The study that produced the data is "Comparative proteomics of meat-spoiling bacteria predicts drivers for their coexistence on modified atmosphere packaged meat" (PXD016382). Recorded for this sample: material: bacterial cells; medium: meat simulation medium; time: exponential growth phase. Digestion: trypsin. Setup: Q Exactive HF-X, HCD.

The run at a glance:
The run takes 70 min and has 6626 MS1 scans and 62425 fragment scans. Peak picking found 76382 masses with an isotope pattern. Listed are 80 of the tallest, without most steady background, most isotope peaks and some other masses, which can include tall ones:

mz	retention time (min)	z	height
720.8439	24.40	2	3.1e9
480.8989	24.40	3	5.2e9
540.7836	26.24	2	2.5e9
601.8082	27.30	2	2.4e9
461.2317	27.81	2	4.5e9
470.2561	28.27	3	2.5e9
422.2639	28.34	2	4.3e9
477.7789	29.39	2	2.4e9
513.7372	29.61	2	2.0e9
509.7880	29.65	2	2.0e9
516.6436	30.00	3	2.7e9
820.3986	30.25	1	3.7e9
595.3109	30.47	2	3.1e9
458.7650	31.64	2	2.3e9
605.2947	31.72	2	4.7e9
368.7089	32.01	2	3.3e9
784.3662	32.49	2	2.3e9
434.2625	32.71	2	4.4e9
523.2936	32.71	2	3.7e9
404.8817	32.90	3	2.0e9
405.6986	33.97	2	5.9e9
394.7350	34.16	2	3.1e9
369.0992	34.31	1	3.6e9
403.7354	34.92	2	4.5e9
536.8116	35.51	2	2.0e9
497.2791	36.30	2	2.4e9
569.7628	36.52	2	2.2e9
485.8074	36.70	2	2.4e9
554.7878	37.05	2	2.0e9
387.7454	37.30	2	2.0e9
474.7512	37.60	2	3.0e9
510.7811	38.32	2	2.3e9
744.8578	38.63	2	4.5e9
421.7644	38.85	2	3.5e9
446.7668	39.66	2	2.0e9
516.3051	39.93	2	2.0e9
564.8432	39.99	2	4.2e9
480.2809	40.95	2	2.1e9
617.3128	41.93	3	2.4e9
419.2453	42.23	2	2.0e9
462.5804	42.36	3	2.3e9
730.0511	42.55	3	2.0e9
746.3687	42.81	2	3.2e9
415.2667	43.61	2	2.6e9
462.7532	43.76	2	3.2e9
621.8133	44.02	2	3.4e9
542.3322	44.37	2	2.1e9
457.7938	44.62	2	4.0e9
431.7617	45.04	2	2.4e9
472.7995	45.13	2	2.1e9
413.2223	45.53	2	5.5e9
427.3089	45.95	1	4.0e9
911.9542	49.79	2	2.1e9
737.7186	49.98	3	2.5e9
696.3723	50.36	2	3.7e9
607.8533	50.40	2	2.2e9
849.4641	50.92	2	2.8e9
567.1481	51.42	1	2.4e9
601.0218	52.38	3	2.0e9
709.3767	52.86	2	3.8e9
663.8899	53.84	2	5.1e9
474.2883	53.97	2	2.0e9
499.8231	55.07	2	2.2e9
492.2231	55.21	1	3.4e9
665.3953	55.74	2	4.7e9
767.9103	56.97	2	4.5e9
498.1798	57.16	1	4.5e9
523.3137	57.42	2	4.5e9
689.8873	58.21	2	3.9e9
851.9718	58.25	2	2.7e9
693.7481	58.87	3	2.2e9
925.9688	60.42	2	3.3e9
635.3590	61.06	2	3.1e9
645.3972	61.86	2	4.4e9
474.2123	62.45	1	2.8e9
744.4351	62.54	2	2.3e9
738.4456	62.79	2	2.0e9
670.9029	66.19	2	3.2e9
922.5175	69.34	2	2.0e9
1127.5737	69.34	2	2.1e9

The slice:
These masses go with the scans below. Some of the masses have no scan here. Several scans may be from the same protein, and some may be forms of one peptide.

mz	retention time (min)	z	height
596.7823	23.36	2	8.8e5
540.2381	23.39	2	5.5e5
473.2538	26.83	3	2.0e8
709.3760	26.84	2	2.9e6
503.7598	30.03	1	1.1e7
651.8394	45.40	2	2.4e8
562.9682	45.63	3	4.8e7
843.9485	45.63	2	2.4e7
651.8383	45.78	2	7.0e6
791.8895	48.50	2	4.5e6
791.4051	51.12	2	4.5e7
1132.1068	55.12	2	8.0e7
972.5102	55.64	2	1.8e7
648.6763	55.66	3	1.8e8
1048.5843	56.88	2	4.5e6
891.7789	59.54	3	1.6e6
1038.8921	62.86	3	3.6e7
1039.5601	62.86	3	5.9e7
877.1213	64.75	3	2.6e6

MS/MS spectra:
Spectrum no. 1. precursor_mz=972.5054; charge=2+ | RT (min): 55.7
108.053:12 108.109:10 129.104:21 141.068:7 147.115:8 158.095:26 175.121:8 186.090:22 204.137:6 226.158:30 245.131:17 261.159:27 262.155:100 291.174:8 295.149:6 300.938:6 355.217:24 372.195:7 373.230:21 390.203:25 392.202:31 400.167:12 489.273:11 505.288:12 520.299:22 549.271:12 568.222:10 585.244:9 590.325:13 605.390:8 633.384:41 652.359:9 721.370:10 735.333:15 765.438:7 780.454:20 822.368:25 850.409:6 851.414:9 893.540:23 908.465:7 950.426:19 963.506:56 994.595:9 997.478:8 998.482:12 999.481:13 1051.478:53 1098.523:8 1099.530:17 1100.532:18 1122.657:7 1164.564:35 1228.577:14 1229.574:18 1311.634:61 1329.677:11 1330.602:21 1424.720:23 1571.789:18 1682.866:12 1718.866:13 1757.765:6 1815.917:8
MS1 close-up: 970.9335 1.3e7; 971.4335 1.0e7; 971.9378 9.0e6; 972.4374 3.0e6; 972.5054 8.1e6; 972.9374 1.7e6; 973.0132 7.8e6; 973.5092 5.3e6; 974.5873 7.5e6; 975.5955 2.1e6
Peak labels:
- 158.095: y1-NH3
- 175.121: y1
- 226.158: b2
- 245.131: internal-PF
- 262.155: y2
- 295.149: internal-FF
- 355.217: b3-H2O
- 373.230: b3
- 392.202: internal-PFF
- 505.288: internal-PFFI
- 520.299: b4
- 549.271: y5
- 605.390: a5
- 633.384: b5
- 652.359: internal-PFFIF
- 735.333: y7
- 765.438: internal-PFFIFL
- 780.454: b6
- 822.368: y8
- 851.414: y15-NH3²⁺
- 893.540: b7
- 908.465: y16²⁺
- 950.426: y9
- 963.506: p-H2O²⁺
- 994.595: b8
- 1051.478: y10
- 1122.657: b9
- 1164.564: y11
- 1311.634: y12
- 1424.720: y13
- 1571.789: y14
- 1682.866: b15
- 1718.866: y15
- 1815.917: y16
Peptide candidates: {"KPFFIFLTQSGETADSR": "probable, 90%"}

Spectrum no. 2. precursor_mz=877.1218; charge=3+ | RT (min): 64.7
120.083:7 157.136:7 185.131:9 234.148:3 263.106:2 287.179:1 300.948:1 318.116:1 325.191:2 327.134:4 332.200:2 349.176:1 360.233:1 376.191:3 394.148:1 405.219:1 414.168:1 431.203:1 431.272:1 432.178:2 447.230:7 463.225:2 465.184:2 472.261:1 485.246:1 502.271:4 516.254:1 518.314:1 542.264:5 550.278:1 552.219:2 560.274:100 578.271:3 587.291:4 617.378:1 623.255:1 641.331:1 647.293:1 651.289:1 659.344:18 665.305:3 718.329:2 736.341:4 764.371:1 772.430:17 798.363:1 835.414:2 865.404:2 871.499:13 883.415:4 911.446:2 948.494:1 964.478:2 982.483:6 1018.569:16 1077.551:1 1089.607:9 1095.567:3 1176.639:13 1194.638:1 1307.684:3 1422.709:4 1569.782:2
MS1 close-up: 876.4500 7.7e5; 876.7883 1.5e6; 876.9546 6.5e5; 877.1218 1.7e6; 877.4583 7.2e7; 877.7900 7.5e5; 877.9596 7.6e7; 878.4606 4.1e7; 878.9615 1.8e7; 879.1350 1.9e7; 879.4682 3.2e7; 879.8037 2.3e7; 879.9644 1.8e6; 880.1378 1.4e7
Peak labels:
- 349.176: y3
Peptide candidates: {"GLAQTVDMAHEIGIAAAAM(ox)EAIVSDK at M+1": "unlikely, 25%", "GLAQTVDM(ox)AHEIGIAAAAMEAIVSDK at M+1": "unlikely, 20%", "anything else": "possible, 55%"}

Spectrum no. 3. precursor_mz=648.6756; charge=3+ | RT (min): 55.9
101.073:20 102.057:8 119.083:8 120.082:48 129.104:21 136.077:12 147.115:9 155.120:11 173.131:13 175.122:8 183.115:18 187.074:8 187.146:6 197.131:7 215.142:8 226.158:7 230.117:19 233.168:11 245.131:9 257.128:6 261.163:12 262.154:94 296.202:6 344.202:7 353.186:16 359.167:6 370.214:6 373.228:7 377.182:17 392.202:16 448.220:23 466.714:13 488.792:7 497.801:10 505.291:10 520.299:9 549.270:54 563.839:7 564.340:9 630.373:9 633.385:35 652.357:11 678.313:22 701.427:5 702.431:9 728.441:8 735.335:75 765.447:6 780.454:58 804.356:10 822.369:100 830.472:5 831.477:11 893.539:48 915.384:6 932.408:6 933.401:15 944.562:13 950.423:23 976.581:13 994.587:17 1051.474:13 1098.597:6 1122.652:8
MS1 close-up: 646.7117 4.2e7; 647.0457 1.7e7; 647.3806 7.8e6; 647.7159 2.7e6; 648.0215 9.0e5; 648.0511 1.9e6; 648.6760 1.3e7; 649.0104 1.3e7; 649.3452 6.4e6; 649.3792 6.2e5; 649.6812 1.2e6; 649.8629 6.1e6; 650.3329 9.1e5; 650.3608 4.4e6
The same neutral mass as scan 1, in a different charge state and at about the same time. The peaks in common include that scan's b9, y1, y2, y5, y7, y8, y9 and y10.
Peak labels:
- 101.073: Imm-Q
- 102.057: Imm-E
- 120.082: Imm-F
- 175.122: y1
- 187.074: internal-GE
- 187.146: internal-LT-CO
- 197.131: internal-LT-H2O
- 215.142: internal-LT
- 226.158: b2
- 230.117: internal-TQ
- 233.168: internal-FI-CO
- 245.131: y2-NH3
- 261.163: internal-FI
- 262.154: y2
- 359.167: y3-H2O
- 373.228: b3
- 377.182: y3
- 392.202: internal-PFF
- 448.220: y4
- 466.714: y9-H2O²⁺
- 488.792: b8-H2O²⁺
- 497.801: b8²⁺
- 505.291: internal-PFFI
- 520.299: b4
- 549.270: y5
- 633.385: b5
- 652.357: internal-PFFIF
- 678.313: y6
- 735.335: y7
- 765.447: internal-PFFIFL
- 780.454: b6
- 804.356: y8-H2O
- 822.369: y8
- 893.539: b7
- 933.401: y9-NH3
- 950.423: y9
- 976.581: b8-H2O
- 994.587: b8
- 1051.474: y10
- 1122.652: b9
Peptide candidates: {"KPFFIFLTQSGETADSR": "confident, 99%"}

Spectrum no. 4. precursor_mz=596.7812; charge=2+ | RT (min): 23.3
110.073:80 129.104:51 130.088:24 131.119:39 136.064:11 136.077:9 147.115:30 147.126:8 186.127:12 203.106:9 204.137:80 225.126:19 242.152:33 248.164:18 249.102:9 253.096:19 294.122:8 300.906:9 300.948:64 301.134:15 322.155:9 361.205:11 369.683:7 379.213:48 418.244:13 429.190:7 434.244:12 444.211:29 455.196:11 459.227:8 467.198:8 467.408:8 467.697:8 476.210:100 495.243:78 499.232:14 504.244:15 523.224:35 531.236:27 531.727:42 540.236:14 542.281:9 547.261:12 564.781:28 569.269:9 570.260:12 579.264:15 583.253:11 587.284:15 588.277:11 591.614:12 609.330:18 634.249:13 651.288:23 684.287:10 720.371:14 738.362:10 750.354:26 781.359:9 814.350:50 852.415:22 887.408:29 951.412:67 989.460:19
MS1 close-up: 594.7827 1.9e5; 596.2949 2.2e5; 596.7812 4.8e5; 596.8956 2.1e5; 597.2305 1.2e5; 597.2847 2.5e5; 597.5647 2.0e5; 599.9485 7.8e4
Peak labels:
- 110.073: Imm-H
- 129.104: y1-H2O
- 130.088: y1-NH3
- 136.077: Imm-Y
- 147.115: y1
- 186.127: y2-H2O
- 204.137: y2
- 225.126: b2-NH3
- 242.152: b2
- 301.134: internal-HY
- 361.205: b3-H2O
- 379.213: b3
- 429.190: b7-NH3²⁺
- 444.211: y8-CH4SO²⁺
- 459.227: y5-CH4SO
- 467.697: y8-NH3²⁺
- 476.210: y8²⁺
- 523.224: y5
- 531.236: y9-H2O²⁺
- 531.727: y9-NH3²⁺
- 540.236: y9²⁺
- 542.281: b4
- 564.781: p-CH4SO²⁺
- 587.284: y6-CH4SO
- 651.288: y6
- 750.354: y7-CH4SO
- 814.350: y7
- 887.408: y8-CH4SO
- 951.412: y8
Peptide candidates: {"IQHYQGM(ox)DGK": "confident, 99%"}

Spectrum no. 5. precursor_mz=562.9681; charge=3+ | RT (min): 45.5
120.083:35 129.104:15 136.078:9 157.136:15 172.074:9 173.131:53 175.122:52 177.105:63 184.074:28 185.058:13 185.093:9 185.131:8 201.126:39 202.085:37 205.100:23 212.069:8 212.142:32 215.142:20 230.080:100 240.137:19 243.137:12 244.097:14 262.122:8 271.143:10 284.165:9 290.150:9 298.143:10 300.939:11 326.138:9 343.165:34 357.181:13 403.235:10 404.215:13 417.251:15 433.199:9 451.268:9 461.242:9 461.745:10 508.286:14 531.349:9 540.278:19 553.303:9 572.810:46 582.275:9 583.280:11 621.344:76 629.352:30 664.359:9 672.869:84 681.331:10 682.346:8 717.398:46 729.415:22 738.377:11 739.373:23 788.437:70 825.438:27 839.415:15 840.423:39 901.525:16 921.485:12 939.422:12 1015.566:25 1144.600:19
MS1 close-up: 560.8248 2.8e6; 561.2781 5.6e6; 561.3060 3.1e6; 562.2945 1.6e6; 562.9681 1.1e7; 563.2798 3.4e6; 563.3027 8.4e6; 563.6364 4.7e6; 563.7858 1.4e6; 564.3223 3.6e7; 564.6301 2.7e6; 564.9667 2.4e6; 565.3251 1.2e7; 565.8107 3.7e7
Peak labels:
- 157.136: internal-LA-CO
- 173.131: internal-IS-CO
- 175.122: y1
- 185.131: internal-LA
- 201.126: internal-IS
- 202.085: a2
- 212.069: b2-H2O
- 215.142: internal-IE-CO
- 230.080: b2
- 243.137: internal-IE
- 244.097: internal-EN
- 290.150: y2
- 326.138: b3-NH3
- 343.165: b3
- 357.181: internal-IEN
- 403.235: y3
- 451.268: y8²⁺
- 508.286: y9²⁺
- 572.810: y10²⁺
- 629.352: y11²⁺
- 664.359: y12-NH3²⁺
- 672.869: y12²⁺
- 717.398: y6
- 729.415: y13²⁺
- 788.437: y7
- 901.525: y8
- 1015.566: y9
Peptide candidates: {"NDISIENLAGEKIDR": "confident, 99%"}

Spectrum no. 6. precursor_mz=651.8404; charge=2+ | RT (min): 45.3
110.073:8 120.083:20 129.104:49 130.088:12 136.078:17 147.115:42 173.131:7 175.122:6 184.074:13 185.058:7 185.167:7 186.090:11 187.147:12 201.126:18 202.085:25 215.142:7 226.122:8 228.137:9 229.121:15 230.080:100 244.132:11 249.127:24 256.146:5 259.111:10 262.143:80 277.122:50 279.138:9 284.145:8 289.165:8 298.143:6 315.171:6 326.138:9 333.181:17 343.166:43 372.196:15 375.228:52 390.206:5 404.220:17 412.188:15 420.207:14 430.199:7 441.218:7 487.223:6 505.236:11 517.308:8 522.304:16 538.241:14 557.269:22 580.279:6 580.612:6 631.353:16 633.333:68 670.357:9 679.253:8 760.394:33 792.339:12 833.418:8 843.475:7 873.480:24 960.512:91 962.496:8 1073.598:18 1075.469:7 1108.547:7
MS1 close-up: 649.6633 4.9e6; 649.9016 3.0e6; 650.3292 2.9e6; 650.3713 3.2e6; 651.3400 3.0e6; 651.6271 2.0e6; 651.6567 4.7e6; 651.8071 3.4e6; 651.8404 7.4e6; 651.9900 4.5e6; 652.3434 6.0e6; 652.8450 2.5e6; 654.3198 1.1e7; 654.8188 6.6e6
Against scan 5, this peptide measures about 384.22 Da lighter. The peaks in common include that scan's b2 and b3. Moved by the same mass: scan 5's y6 to 333.181 (y3 here), y7 to 404.220 (y4 here), y8 to 517.308 (y5 here), y9 to 631.353 (y6 here).
Peak labels:
- 129.104: y1-H2O
- 130.088: y1-NH3
- 147.115: y1
- 202.085: a2
- 230.080: b2
- 315.171: a3
- 326.138: b3-NH3
- 333.181: y3
- 343.166: b3
- 404.220: y4
- 412.188: b4-H2O
- 430.199: b4
- 517.308: y5
- 631.353: y6
- 760.394: y7
- 873.480: y8
- 960.512: y9
- 1073.598: y10
Peptide candidates: {"NDISIENLAGEK": "confident, 99%"}

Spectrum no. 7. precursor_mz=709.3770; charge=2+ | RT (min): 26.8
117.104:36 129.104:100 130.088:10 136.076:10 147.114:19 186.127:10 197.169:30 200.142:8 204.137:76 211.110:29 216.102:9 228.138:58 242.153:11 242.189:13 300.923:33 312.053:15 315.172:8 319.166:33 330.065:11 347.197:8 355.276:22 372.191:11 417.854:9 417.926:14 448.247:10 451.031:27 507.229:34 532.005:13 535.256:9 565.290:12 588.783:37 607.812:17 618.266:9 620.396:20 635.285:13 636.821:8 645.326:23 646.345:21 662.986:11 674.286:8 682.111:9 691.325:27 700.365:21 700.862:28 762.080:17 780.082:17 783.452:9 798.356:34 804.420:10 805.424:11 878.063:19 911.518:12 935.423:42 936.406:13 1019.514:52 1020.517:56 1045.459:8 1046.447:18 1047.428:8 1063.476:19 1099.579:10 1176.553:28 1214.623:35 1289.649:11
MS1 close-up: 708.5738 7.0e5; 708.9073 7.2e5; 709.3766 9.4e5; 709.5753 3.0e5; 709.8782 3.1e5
Peak labels:
- 129.104: y1-H2O
- 130.088: y1-NH3
- 136.076: Imm-Y
- 147.114: y1
- 186.127: y2-H2O
- 204.137: y2
- 242.189: b2
- 319.166: y3
- 355.276: b3
- 507.229: y5
- 588.783: y10²⁺
- 607.812: b10²⁺
- 618.266: y6-NH3
- 620.396: b5
- 635.285: y6
- 636.821: y11-NH3²⁺
- 645.326: y11²⁺
- 700.365: p-H2O²⁺
- 700.862: p-NH3²⁺
- 783.452: b6
- 798.356: y7
- 911.518: b7
- 935.423: y8
- 1045.459: y9-H2O
- 1046.447: y9-NH3
- 1063.476: y9
- 1099.579: b9
- 1176.553: y10
- 1214.623: b10
- 1289.649: y11
Peptide candidates: {"KIIQHYQGMDGK": "confident, 99%"}

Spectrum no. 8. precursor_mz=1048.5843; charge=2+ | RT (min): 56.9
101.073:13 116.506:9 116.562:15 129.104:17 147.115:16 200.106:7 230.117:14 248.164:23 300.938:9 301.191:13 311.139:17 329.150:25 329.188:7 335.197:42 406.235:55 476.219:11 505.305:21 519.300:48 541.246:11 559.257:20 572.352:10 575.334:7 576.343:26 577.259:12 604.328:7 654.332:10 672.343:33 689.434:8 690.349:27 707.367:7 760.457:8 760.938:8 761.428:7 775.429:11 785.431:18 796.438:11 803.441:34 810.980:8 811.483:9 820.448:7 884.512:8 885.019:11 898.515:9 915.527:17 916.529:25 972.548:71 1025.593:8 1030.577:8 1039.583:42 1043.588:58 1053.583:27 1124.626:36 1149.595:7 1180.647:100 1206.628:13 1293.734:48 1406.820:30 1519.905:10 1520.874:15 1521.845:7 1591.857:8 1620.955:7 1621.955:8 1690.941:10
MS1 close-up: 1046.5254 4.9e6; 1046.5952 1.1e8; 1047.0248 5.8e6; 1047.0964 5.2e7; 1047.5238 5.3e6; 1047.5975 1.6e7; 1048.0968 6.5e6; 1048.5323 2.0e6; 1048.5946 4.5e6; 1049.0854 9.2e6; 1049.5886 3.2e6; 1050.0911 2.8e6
Peak labels:
- 101.073: Imm-Q
- 129.104: y1-H2O
- 147.115: y1
- 200.106: internal-AQ
- 248.164: y2
- 311.139: b3-H2O
- 329.150: b3
- 329.188: internal-AVAS
- 335.197: y3
- 406.235: y4
- 476.219: b4
- 505.305: y5
- 559.257: b5-H2O
- 576.343: y6
- 672.343: b6-H2O
- 689.434: y7
- 690.349: b6
- 760.457: y15²⁺
- 785.431: b7-H2O
- 796.438: b15²⁺
- 803.441: b7
- 810.980: y16²⁺
- 811.483: y16²⁺ isotope
- 884.512: y17²⁺
- 885.019: y17²⁺ isotope
- 898.515: b8-H2O
- 915.527: y9
- 916.529: b8
- 972.548: y10
- 1025.593: a9
- 1039.583: p-H2O²⁺
- 1043.588: y11
- 1053.583: b9
- 1124.626: b10
- 1180.647: y12
- 1293.734: y13
- 1406.820: y14
- 1519.905: y15
- 1591.857: b15
- 1620.955: y16
- 1621.955: y16 isotope
- 1690.941: b16
Peptide candidates: {"EAQFTLLLHAGPEIAVASTK": "confident, 99%"}

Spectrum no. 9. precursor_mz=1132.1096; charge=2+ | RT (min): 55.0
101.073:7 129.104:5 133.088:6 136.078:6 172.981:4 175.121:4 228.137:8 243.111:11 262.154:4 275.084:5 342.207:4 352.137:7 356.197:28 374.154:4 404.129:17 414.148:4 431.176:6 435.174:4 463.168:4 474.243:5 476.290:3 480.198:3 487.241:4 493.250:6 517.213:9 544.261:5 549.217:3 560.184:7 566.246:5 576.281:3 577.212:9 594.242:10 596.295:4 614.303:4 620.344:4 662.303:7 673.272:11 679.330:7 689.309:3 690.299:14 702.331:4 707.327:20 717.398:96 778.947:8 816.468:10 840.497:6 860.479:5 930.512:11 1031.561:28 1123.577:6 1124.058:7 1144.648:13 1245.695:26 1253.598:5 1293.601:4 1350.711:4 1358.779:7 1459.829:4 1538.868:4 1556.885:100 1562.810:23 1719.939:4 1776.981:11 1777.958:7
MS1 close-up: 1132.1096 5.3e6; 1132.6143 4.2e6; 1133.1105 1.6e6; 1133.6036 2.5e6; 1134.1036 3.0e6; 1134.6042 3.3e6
Peak labels:
- 101.073: Imm-Q
- 136.078: Imm-Y
- 175.121: y1
- 228.137: b2
- 243.111: internal-NQ
- 262.154: y2
- 352.137: internal-MGY
- 356.197: b3
- 374.154: internal-NQM
- 431.176: internal-NQMG
- 476.290: y4
- 480.198: internal-QMGY
- 487.241: b4
- 544.261: b5
- 620.344: y6
- 679.330: a6
- 690.299: b6-NH3
- 707.327: b6
- 717.398: y7
- 778.947: y15²⁺
- 816.468: y8
- 860.479: y16²⁺
- 930.512: y9
- 1031.561: y10
- 1144.648: y11
- 1245.695: y12
- 1358.779: y13
- 1459.829: y14
- 1538.868: y15-H2O
- 1556.885: y15
- 1719.939: y16
- 1776.981: y17
Peptide candidates: {"INQMGYPTLTITNVPGSTLSR": "confident, 99%"}

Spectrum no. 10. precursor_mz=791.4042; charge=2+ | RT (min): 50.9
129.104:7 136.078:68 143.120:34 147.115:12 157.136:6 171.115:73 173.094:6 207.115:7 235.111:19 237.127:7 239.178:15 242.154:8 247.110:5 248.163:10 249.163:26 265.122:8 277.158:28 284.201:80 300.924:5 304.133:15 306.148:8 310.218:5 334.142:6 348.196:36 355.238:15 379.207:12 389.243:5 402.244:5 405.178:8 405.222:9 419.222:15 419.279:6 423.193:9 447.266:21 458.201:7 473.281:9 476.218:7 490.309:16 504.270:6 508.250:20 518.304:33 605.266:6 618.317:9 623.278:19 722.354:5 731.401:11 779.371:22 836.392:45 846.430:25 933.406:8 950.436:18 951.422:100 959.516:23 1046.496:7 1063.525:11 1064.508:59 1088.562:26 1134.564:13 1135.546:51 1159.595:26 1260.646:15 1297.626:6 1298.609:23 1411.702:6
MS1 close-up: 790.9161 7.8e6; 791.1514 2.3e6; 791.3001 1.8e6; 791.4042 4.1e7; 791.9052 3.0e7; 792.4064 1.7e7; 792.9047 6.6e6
Peak labels:
- 129.104: y1-H2O
- 136.078: Imm-Y
- 147.115: y1
- 304.133: b3-H2O
- 389.243: y3
- 405.178: b4-H2O
- 423.193: b4
- 476.218: b5-H2O
- 504.270: y4
- 605.266: b6-H2O
- 618.317: y5
- 623.278: b6
- 731.401: y6
- 846.430: y7
- 959.516: y8
- 1088.562: y9
- 1159.595: y10
- 1260.646: y11
Peptide candidates: {"ASYTAEIDLNDLEK": "probable, 90%"}
Probably co-isolated: AVLYAINGGVDEMTK/2 at m/z 790.91, with b2 171.115, y2 248.163, b3 284.201, y3 379.207, b4 447.266, y4 508.250, b5 518.304, y7 779.371, y8 836.392, y9 950.436, y10 1063.525, y11 1134.564, y12 1297.626

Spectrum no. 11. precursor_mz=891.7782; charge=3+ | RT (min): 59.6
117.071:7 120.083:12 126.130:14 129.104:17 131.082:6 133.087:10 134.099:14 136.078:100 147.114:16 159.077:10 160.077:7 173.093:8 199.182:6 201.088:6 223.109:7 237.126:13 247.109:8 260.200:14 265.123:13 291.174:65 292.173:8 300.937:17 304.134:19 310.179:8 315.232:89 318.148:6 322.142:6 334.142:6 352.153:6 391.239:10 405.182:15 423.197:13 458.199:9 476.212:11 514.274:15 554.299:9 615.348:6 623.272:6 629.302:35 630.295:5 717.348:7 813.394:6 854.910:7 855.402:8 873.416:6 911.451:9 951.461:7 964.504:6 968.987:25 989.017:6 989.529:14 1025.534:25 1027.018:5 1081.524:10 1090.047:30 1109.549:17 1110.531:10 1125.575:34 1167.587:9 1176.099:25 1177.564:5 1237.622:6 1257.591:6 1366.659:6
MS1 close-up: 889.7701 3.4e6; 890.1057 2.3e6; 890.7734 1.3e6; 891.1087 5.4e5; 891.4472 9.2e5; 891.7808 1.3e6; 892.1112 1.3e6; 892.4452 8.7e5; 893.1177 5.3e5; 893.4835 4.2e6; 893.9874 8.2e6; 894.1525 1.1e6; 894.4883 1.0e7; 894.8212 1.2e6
Peak labels:
- 129.104: y1-H2O
- 131.082: a2
- 136.078: Imm-Y
- 147.114: y1
- 159.077: b2
- 173.093: internal-TA
- 201.088: internal-AE
- 260.200: y2
- 304.134: b3-H2O
- 322.142: b3
- 334.142: internal-SYT-H2O
- 352.153: internal-SYT
- 391.239: y3
- 405.182: b4-H2O
- 423.197: b4
- 476.212: b5-H2O
- 554.299: y4
- 623.272: b6
- 854.910: y14²⁺
- 911.451: y15²⁺
- 951.461: y7
- 968.987: y16²⁺
- 1025.534: y17²⁺
- 1081.524: y18-NH3²⁺
- 1090.047: y18²⁺
- 1109.549: y9
- 1125.575: y19²⁺
- 1167.587: y20-NH3²⁺
- 1176.099: y20²⁺
- 1237.622: y10
- 1257.591: y21²⁺
- 1366.659: y11
Peptide candidates: {"ASYTAEIDLNDLEKGTYAYYMLK at M+1": "confident, 99%"}

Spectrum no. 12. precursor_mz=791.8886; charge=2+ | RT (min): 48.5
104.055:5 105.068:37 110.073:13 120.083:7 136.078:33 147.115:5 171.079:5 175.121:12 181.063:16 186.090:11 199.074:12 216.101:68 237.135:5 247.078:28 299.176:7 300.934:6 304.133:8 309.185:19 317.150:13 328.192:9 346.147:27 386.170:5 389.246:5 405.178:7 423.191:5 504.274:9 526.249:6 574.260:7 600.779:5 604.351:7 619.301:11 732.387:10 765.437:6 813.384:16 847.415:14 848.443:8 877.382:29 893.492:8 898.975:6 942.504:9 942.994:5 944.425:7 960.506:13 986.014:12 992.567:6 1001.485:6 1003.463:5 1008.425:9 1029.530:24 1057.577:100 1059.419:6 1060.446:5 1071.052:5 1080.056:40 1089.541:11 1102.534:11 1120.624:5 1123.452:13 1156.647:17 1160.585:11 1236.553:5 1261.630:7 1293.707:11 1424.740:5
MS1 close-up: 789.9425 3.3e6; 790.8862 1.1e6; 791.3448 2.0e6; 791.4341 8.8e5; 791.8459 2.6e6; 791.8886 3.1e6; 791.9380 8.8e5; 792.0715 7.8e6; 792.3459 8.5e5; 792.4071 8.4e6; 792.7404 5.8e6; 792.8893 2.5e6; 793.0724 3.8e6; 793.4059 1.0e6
Against scan 10, this peptide measures about 0.97 Da heavier. The peaks in common include scan 10's b4, y1, y3 and y4. Moved by the same mass: scan 10's y6 to 732.387, y7 to 847.415, y8 to 960.506, y9 to 1089.541, y10 to 1160.585.
Peak labels:
- 136.078: Imm-Y
- 147.115: y1
- 304.133: b3-H2O
- 389.246: y3
- 405.178: b4-H2O
- 423.191: b4
- 504.274: y4
- 619.301: y5
- 732.387: y6
- 847.415: y7
- 960.506: y8
- 1089.541: y9
- 1160.585: y10
- 1261.630: y11
Peptide candidates: {"ASYTAEIDLN(deam)DLEK": "confident, 99%"}

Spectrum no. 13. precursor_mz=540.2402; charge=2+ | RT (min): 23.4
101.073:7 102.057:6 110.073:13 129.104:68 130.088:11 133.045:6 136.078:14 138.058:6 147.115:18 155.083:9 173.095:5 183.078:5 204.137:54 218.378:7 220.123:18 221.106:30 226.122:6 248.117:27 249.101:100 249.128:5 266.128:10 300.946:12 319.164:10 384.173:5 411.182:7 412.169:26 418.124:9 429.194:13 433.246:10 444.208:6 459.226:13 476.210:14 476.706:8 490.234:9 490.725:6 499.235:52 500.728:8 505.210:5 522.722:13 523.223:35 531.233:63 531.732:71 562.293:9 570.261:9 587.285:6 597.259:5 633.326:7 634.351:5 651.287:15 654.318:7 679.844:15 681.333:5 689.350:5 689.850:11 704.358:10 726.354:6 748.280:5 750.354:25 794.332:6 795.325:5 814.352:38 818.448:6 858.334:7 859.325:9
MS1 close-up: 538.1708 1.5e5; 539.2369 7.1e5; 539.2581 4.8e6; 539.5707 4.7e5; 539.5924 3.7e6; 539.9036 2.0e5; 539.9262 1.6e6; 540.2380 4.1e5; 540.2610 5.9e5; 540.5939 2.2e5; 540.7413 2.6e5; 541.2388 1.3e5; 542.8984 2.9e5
Relative to scan 4, the neutral mass is about 113.08 Da lighter. The two peak together, so the shorter may have broken off the longer in the ion source. The peaks in common include scan 4's y1, y2, y5, y6, y7 and y8²⁺. Shifted by that mass: that scan's b3 to 266.128 (b2 here), b4 to 429.194 (b3 here).
Peak labels:
- 101.073: a1
- 110.073: Imm-H
- 129.104: y1-H2O
- 130.088: y1-NH3
- 136.078: Imm-Y
- 147.115: y1
- 204.137: y2
- 248.117: b2-H2O
- 249.101: b2-NH3
- 266.128: b2
- 319.164: y3
- 411.182: b3-H2O
- 412.169: b3-NH3
- 429.194: b3
- 444.208: y8-CH4SO²⁺
- 459.226: y5-CH4SO
- 476.210: y8²⁺
- 505.210: y5-H2O
- 523.223: y5
- 531.233: p-H2O²⁺
- 531.732: p-NH3²⁺
- 587.285: y6-CH4SO
- 651.287: y6
- 750.354: y7-CH4SO
- 814.352: y7
- 858.334: b7-H2O
Peptide candidates: {"QHYQGM(ox)DGK": "confident, 99%"}

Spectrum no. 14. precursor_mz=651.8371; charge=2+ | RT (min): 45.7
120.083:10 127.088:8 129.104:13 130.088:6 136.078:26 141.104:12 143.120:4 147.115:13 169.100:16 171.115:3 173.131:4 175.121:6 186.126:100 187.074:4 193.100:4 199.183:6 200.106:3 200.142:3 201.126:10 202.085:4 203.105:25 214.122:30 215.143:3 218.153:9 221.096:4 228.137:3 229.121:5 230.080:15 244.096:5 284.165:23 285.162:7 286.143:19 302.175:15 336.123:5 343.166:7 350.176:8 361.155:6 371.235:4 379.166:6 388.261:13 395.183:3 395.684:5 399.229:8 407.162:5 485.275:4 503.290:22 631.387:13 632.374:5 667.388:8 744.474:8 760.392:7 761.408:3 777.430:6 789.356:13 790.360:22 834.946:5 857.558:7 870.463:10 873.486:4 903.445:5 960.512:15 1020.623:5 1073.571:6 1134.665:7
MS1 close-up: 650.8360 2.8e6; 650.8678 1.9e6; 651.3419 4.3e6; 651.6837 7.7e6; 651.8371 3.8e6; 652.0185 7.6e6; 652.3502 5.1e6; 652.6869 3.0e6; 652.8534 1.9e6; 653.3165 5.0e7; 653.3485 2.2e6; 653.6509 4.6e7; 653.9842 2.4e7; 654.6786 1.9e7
The same precursor as scan 6 and at about the same time. The peaks in common include scan 6's b2, b3, y1, y7, y8 and y9.
Peak labels:
- 129.104: y1-H2O
- 130.088: y1-NH3
- 147.115: y1
- 202.085: a2
- 230.080: b2
- 343.166: b3
- 760.392: y7
- 873.486: y8
- 960.512: y9
Peptide candidates: {"NDISIENLAGEK": "probable, 90%"}

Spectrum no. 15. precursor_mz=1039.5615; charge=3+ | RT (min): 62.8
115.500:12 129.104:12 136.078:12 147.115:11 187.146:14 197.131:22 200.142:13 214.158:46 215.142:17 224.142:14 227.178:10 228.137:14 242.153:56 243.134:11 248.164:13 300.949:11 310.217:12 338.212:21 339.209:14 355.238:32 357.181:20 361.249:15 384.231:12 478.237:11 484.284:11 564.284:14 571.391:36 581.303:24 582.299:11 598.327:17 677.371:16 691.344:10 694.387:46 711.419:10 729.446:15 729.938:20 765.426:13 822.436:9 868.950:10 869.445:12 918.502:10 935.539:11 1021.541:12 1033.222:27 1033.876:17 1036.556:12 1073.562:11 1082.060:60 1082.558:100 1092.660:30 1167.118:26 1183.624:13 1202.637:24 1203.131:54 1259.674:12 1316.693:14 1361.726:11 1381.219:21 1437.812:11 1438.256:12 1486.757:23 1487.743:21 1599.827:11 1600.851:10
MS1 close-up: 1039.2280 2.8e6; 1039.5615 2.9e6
Peak labels:
- 129.104: y1-H2O
- 136.078: Imm-Y
- 147.115: y1
- 187.146: internal-LT-CO
- 197.131: internal-LT-H2O
- 200.142: internal-NL-CO
- 214.158: a2
- 215.142: internal-LT
- 224.142: b2-H2O
- 227.178: internal-LI
- 228.137: internal-NL
- 242.153: b2
- 248.164: y2
- 338.212: b3-NH3
- 339.209: internal-AGIP
- 355.238: b3
- 357.181: internal-IEN
- 361.249: y3
- 484.284: b4
- 564.284: internal-PTEVH
- 571.391: y5
- 581.303: b5-NH3
- 598.327: b5
- 677.371: internal-PTEVHL
- 691.344: y12-H2O²⁺
- 694.387: b6-NH3
- 711.419: b6
- 765.426: b7-NH3
- 822.436: b8-NH3
- 868.950: y15²⁺
- 869.445: y15²⁺ isotope
- 935.539: b9-NH3
- 1033.222: p-NH3³⁺
- 1036.556: y9
- 1073.562: y19-NH3²⁺
- 1082.060: y19²⁺
- 1082.558: y19²⁺ isotope
- 1167.118: y21²⁺
- 1183.624: y10
- 1202.637: y22²⁺
- 1203.131: y22²⁺ isotope
- 1486.757: y13
- 1599.827: y14
Peptide candidates: {"QLIENLAGIPTEVHLSSEFGYNMPLLTK at M+2": "confident, 98%"}

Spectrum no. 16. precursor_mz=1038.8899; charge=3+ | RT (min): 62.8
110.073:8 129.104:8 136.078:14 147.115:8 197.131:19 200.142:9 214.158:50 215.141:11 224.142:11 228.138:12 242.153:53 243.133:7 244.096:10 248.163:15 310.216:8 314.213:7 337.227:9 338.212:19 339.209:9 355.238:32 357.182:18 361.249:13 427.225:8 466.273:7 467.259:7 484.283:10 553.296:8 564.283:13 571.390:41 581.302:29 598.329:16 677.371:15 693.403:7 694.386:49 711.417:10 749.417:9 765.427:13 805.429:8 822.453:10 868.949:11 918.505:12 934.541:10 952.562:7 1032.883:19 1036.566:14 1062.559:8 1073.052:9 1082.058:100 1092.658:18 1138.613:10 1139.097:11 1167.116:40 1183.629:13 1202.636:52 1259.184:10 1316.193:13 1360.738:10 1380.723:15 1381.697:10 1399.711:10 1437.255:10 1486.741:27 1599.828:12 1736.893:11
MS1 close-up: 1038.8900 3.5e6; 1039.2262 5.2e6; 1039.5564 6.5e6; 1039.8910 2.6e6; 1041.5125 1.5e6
Peak labels:
- 110.073: Imm-H
- 129.104: y1-H2O
- 136.078: Imm-Y
- 147.115: y1
- 197.131: internal-LT-H2O
- 200.142: internal-NL-CO
- 214.158: a2
- 215.141: internal-LT
- 224.142: b2-H2O
- 228.138: internal-NL
- 242.153: b2
- 244.096: internal-EN
- 248.163: y2
- 337.227: b3-H2O
- 338.212: b3-NH3
- 339.209: internal-AGIP
- 355.238: b3
- 357.182: internal-IEN
- 361.249: y3
- 427.225: internal-PTEV
- 466.273: b4-H2O
- 467.259: b4-NH3
- 484.283: b4
- 564.283: internal-PTEVH
- 571.390: y5
- 581.302: b5-NH3
- 598.329: b5
- 677.371: internal-PTEVHL
- 693.403: b6-H2O
- 694.386: b6-NH3
- 711.417: b6
- 749.417: b14-H2O²⁺
- 765.427: b7-NH3
- 822.453: b8-NH3
- 868.949: y15²⁺
- 934.541: b9-H2O
- 952.562: b9
- 1032.883: p-H2O³⁺
- 1036.566: y9
- 1073.052: y19-H2O²⁺
- 1082.058: y19²⁺
- 1167.116: y21²⁺
- 1183.629: y10
- 1202.636: y22²⁺
- 1259.184: y23²⁺
- 1316.193: y24²⁺
- 1380.723: y25²⁺
- 1381.697: y12-H2O
- 1399.711: y12
- 1437.255: y26²⁺
- 1486.741: y13
- 1599.828: y14
- 1736.893: y15
Peptide candidates: {"QLIENLAGIPTEVHLSSEFGYNMPLLTK": "confident, 99%"}

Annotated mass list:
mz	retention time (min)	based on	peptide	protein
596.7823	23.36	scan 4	IQHYQGM(ox)DGK	glmS
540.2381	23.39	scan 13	QHYQGM(ox)DGK	glmS
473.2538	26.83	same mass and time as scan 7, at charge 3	KIIQHYQGMDGK	glmS
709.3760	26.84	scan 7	KIIQHYQGMDGK	glmS
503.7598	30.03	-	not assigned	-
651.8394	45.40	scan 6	NDISIENLAGEK	glmS
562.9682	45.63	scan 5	NDISIENLAGEKIDR	glmS
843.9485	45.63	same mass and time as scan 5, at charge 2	NDISIENLAGEKIDR	glmS
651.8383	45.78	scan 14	NDISIENLAGEK	glmS
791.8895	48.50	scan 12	ASYTAEIDLN(deam)DLEK	glmS
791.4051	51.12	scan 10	ASYTAEIDLNDLEK	glmS
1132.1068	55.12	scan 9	INQMGYPTLTITNVPGSTLSR	glmS
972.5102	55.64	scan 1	KPFFIFLTQSGETADSR	glmS
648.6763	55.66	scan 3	KPFFIFLTQSGETADSR	glmS
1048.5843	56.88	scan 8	EAQFTLLLHAGPEIAVASTK	glmS
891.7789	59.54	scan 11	ASYTAEIDLNDLEKGTYAYYMLK at M+1	glmS
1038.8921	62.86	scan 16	QLIENLAGIPTEVHLSSEFGYNMPLLTK	glmS
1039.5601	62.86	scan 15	QLIENLAGIPTEVHLSSEFGYNMPLLTK at M+2	glmS
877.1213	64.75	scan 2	GLAQTVDMAHEIGIAAAAM(ox)EAIVSDK at M+1 (only a guess)	glmS, if the peptide is right

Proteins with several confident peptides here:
- Scans 1, 3, 4, 5, 6, 7, 8, 9, 10, 11, 12, 13, 14, 15 and 16: 11 peptides of Glutamine--fructose-6-phosphate aminotransferase [isomerizing] (glmS, A0AAW9JYT9). These scans cover residues 219-256, 267-278, 312-356 and 362-402 of its 602 residues. Scan 2 may belong here too.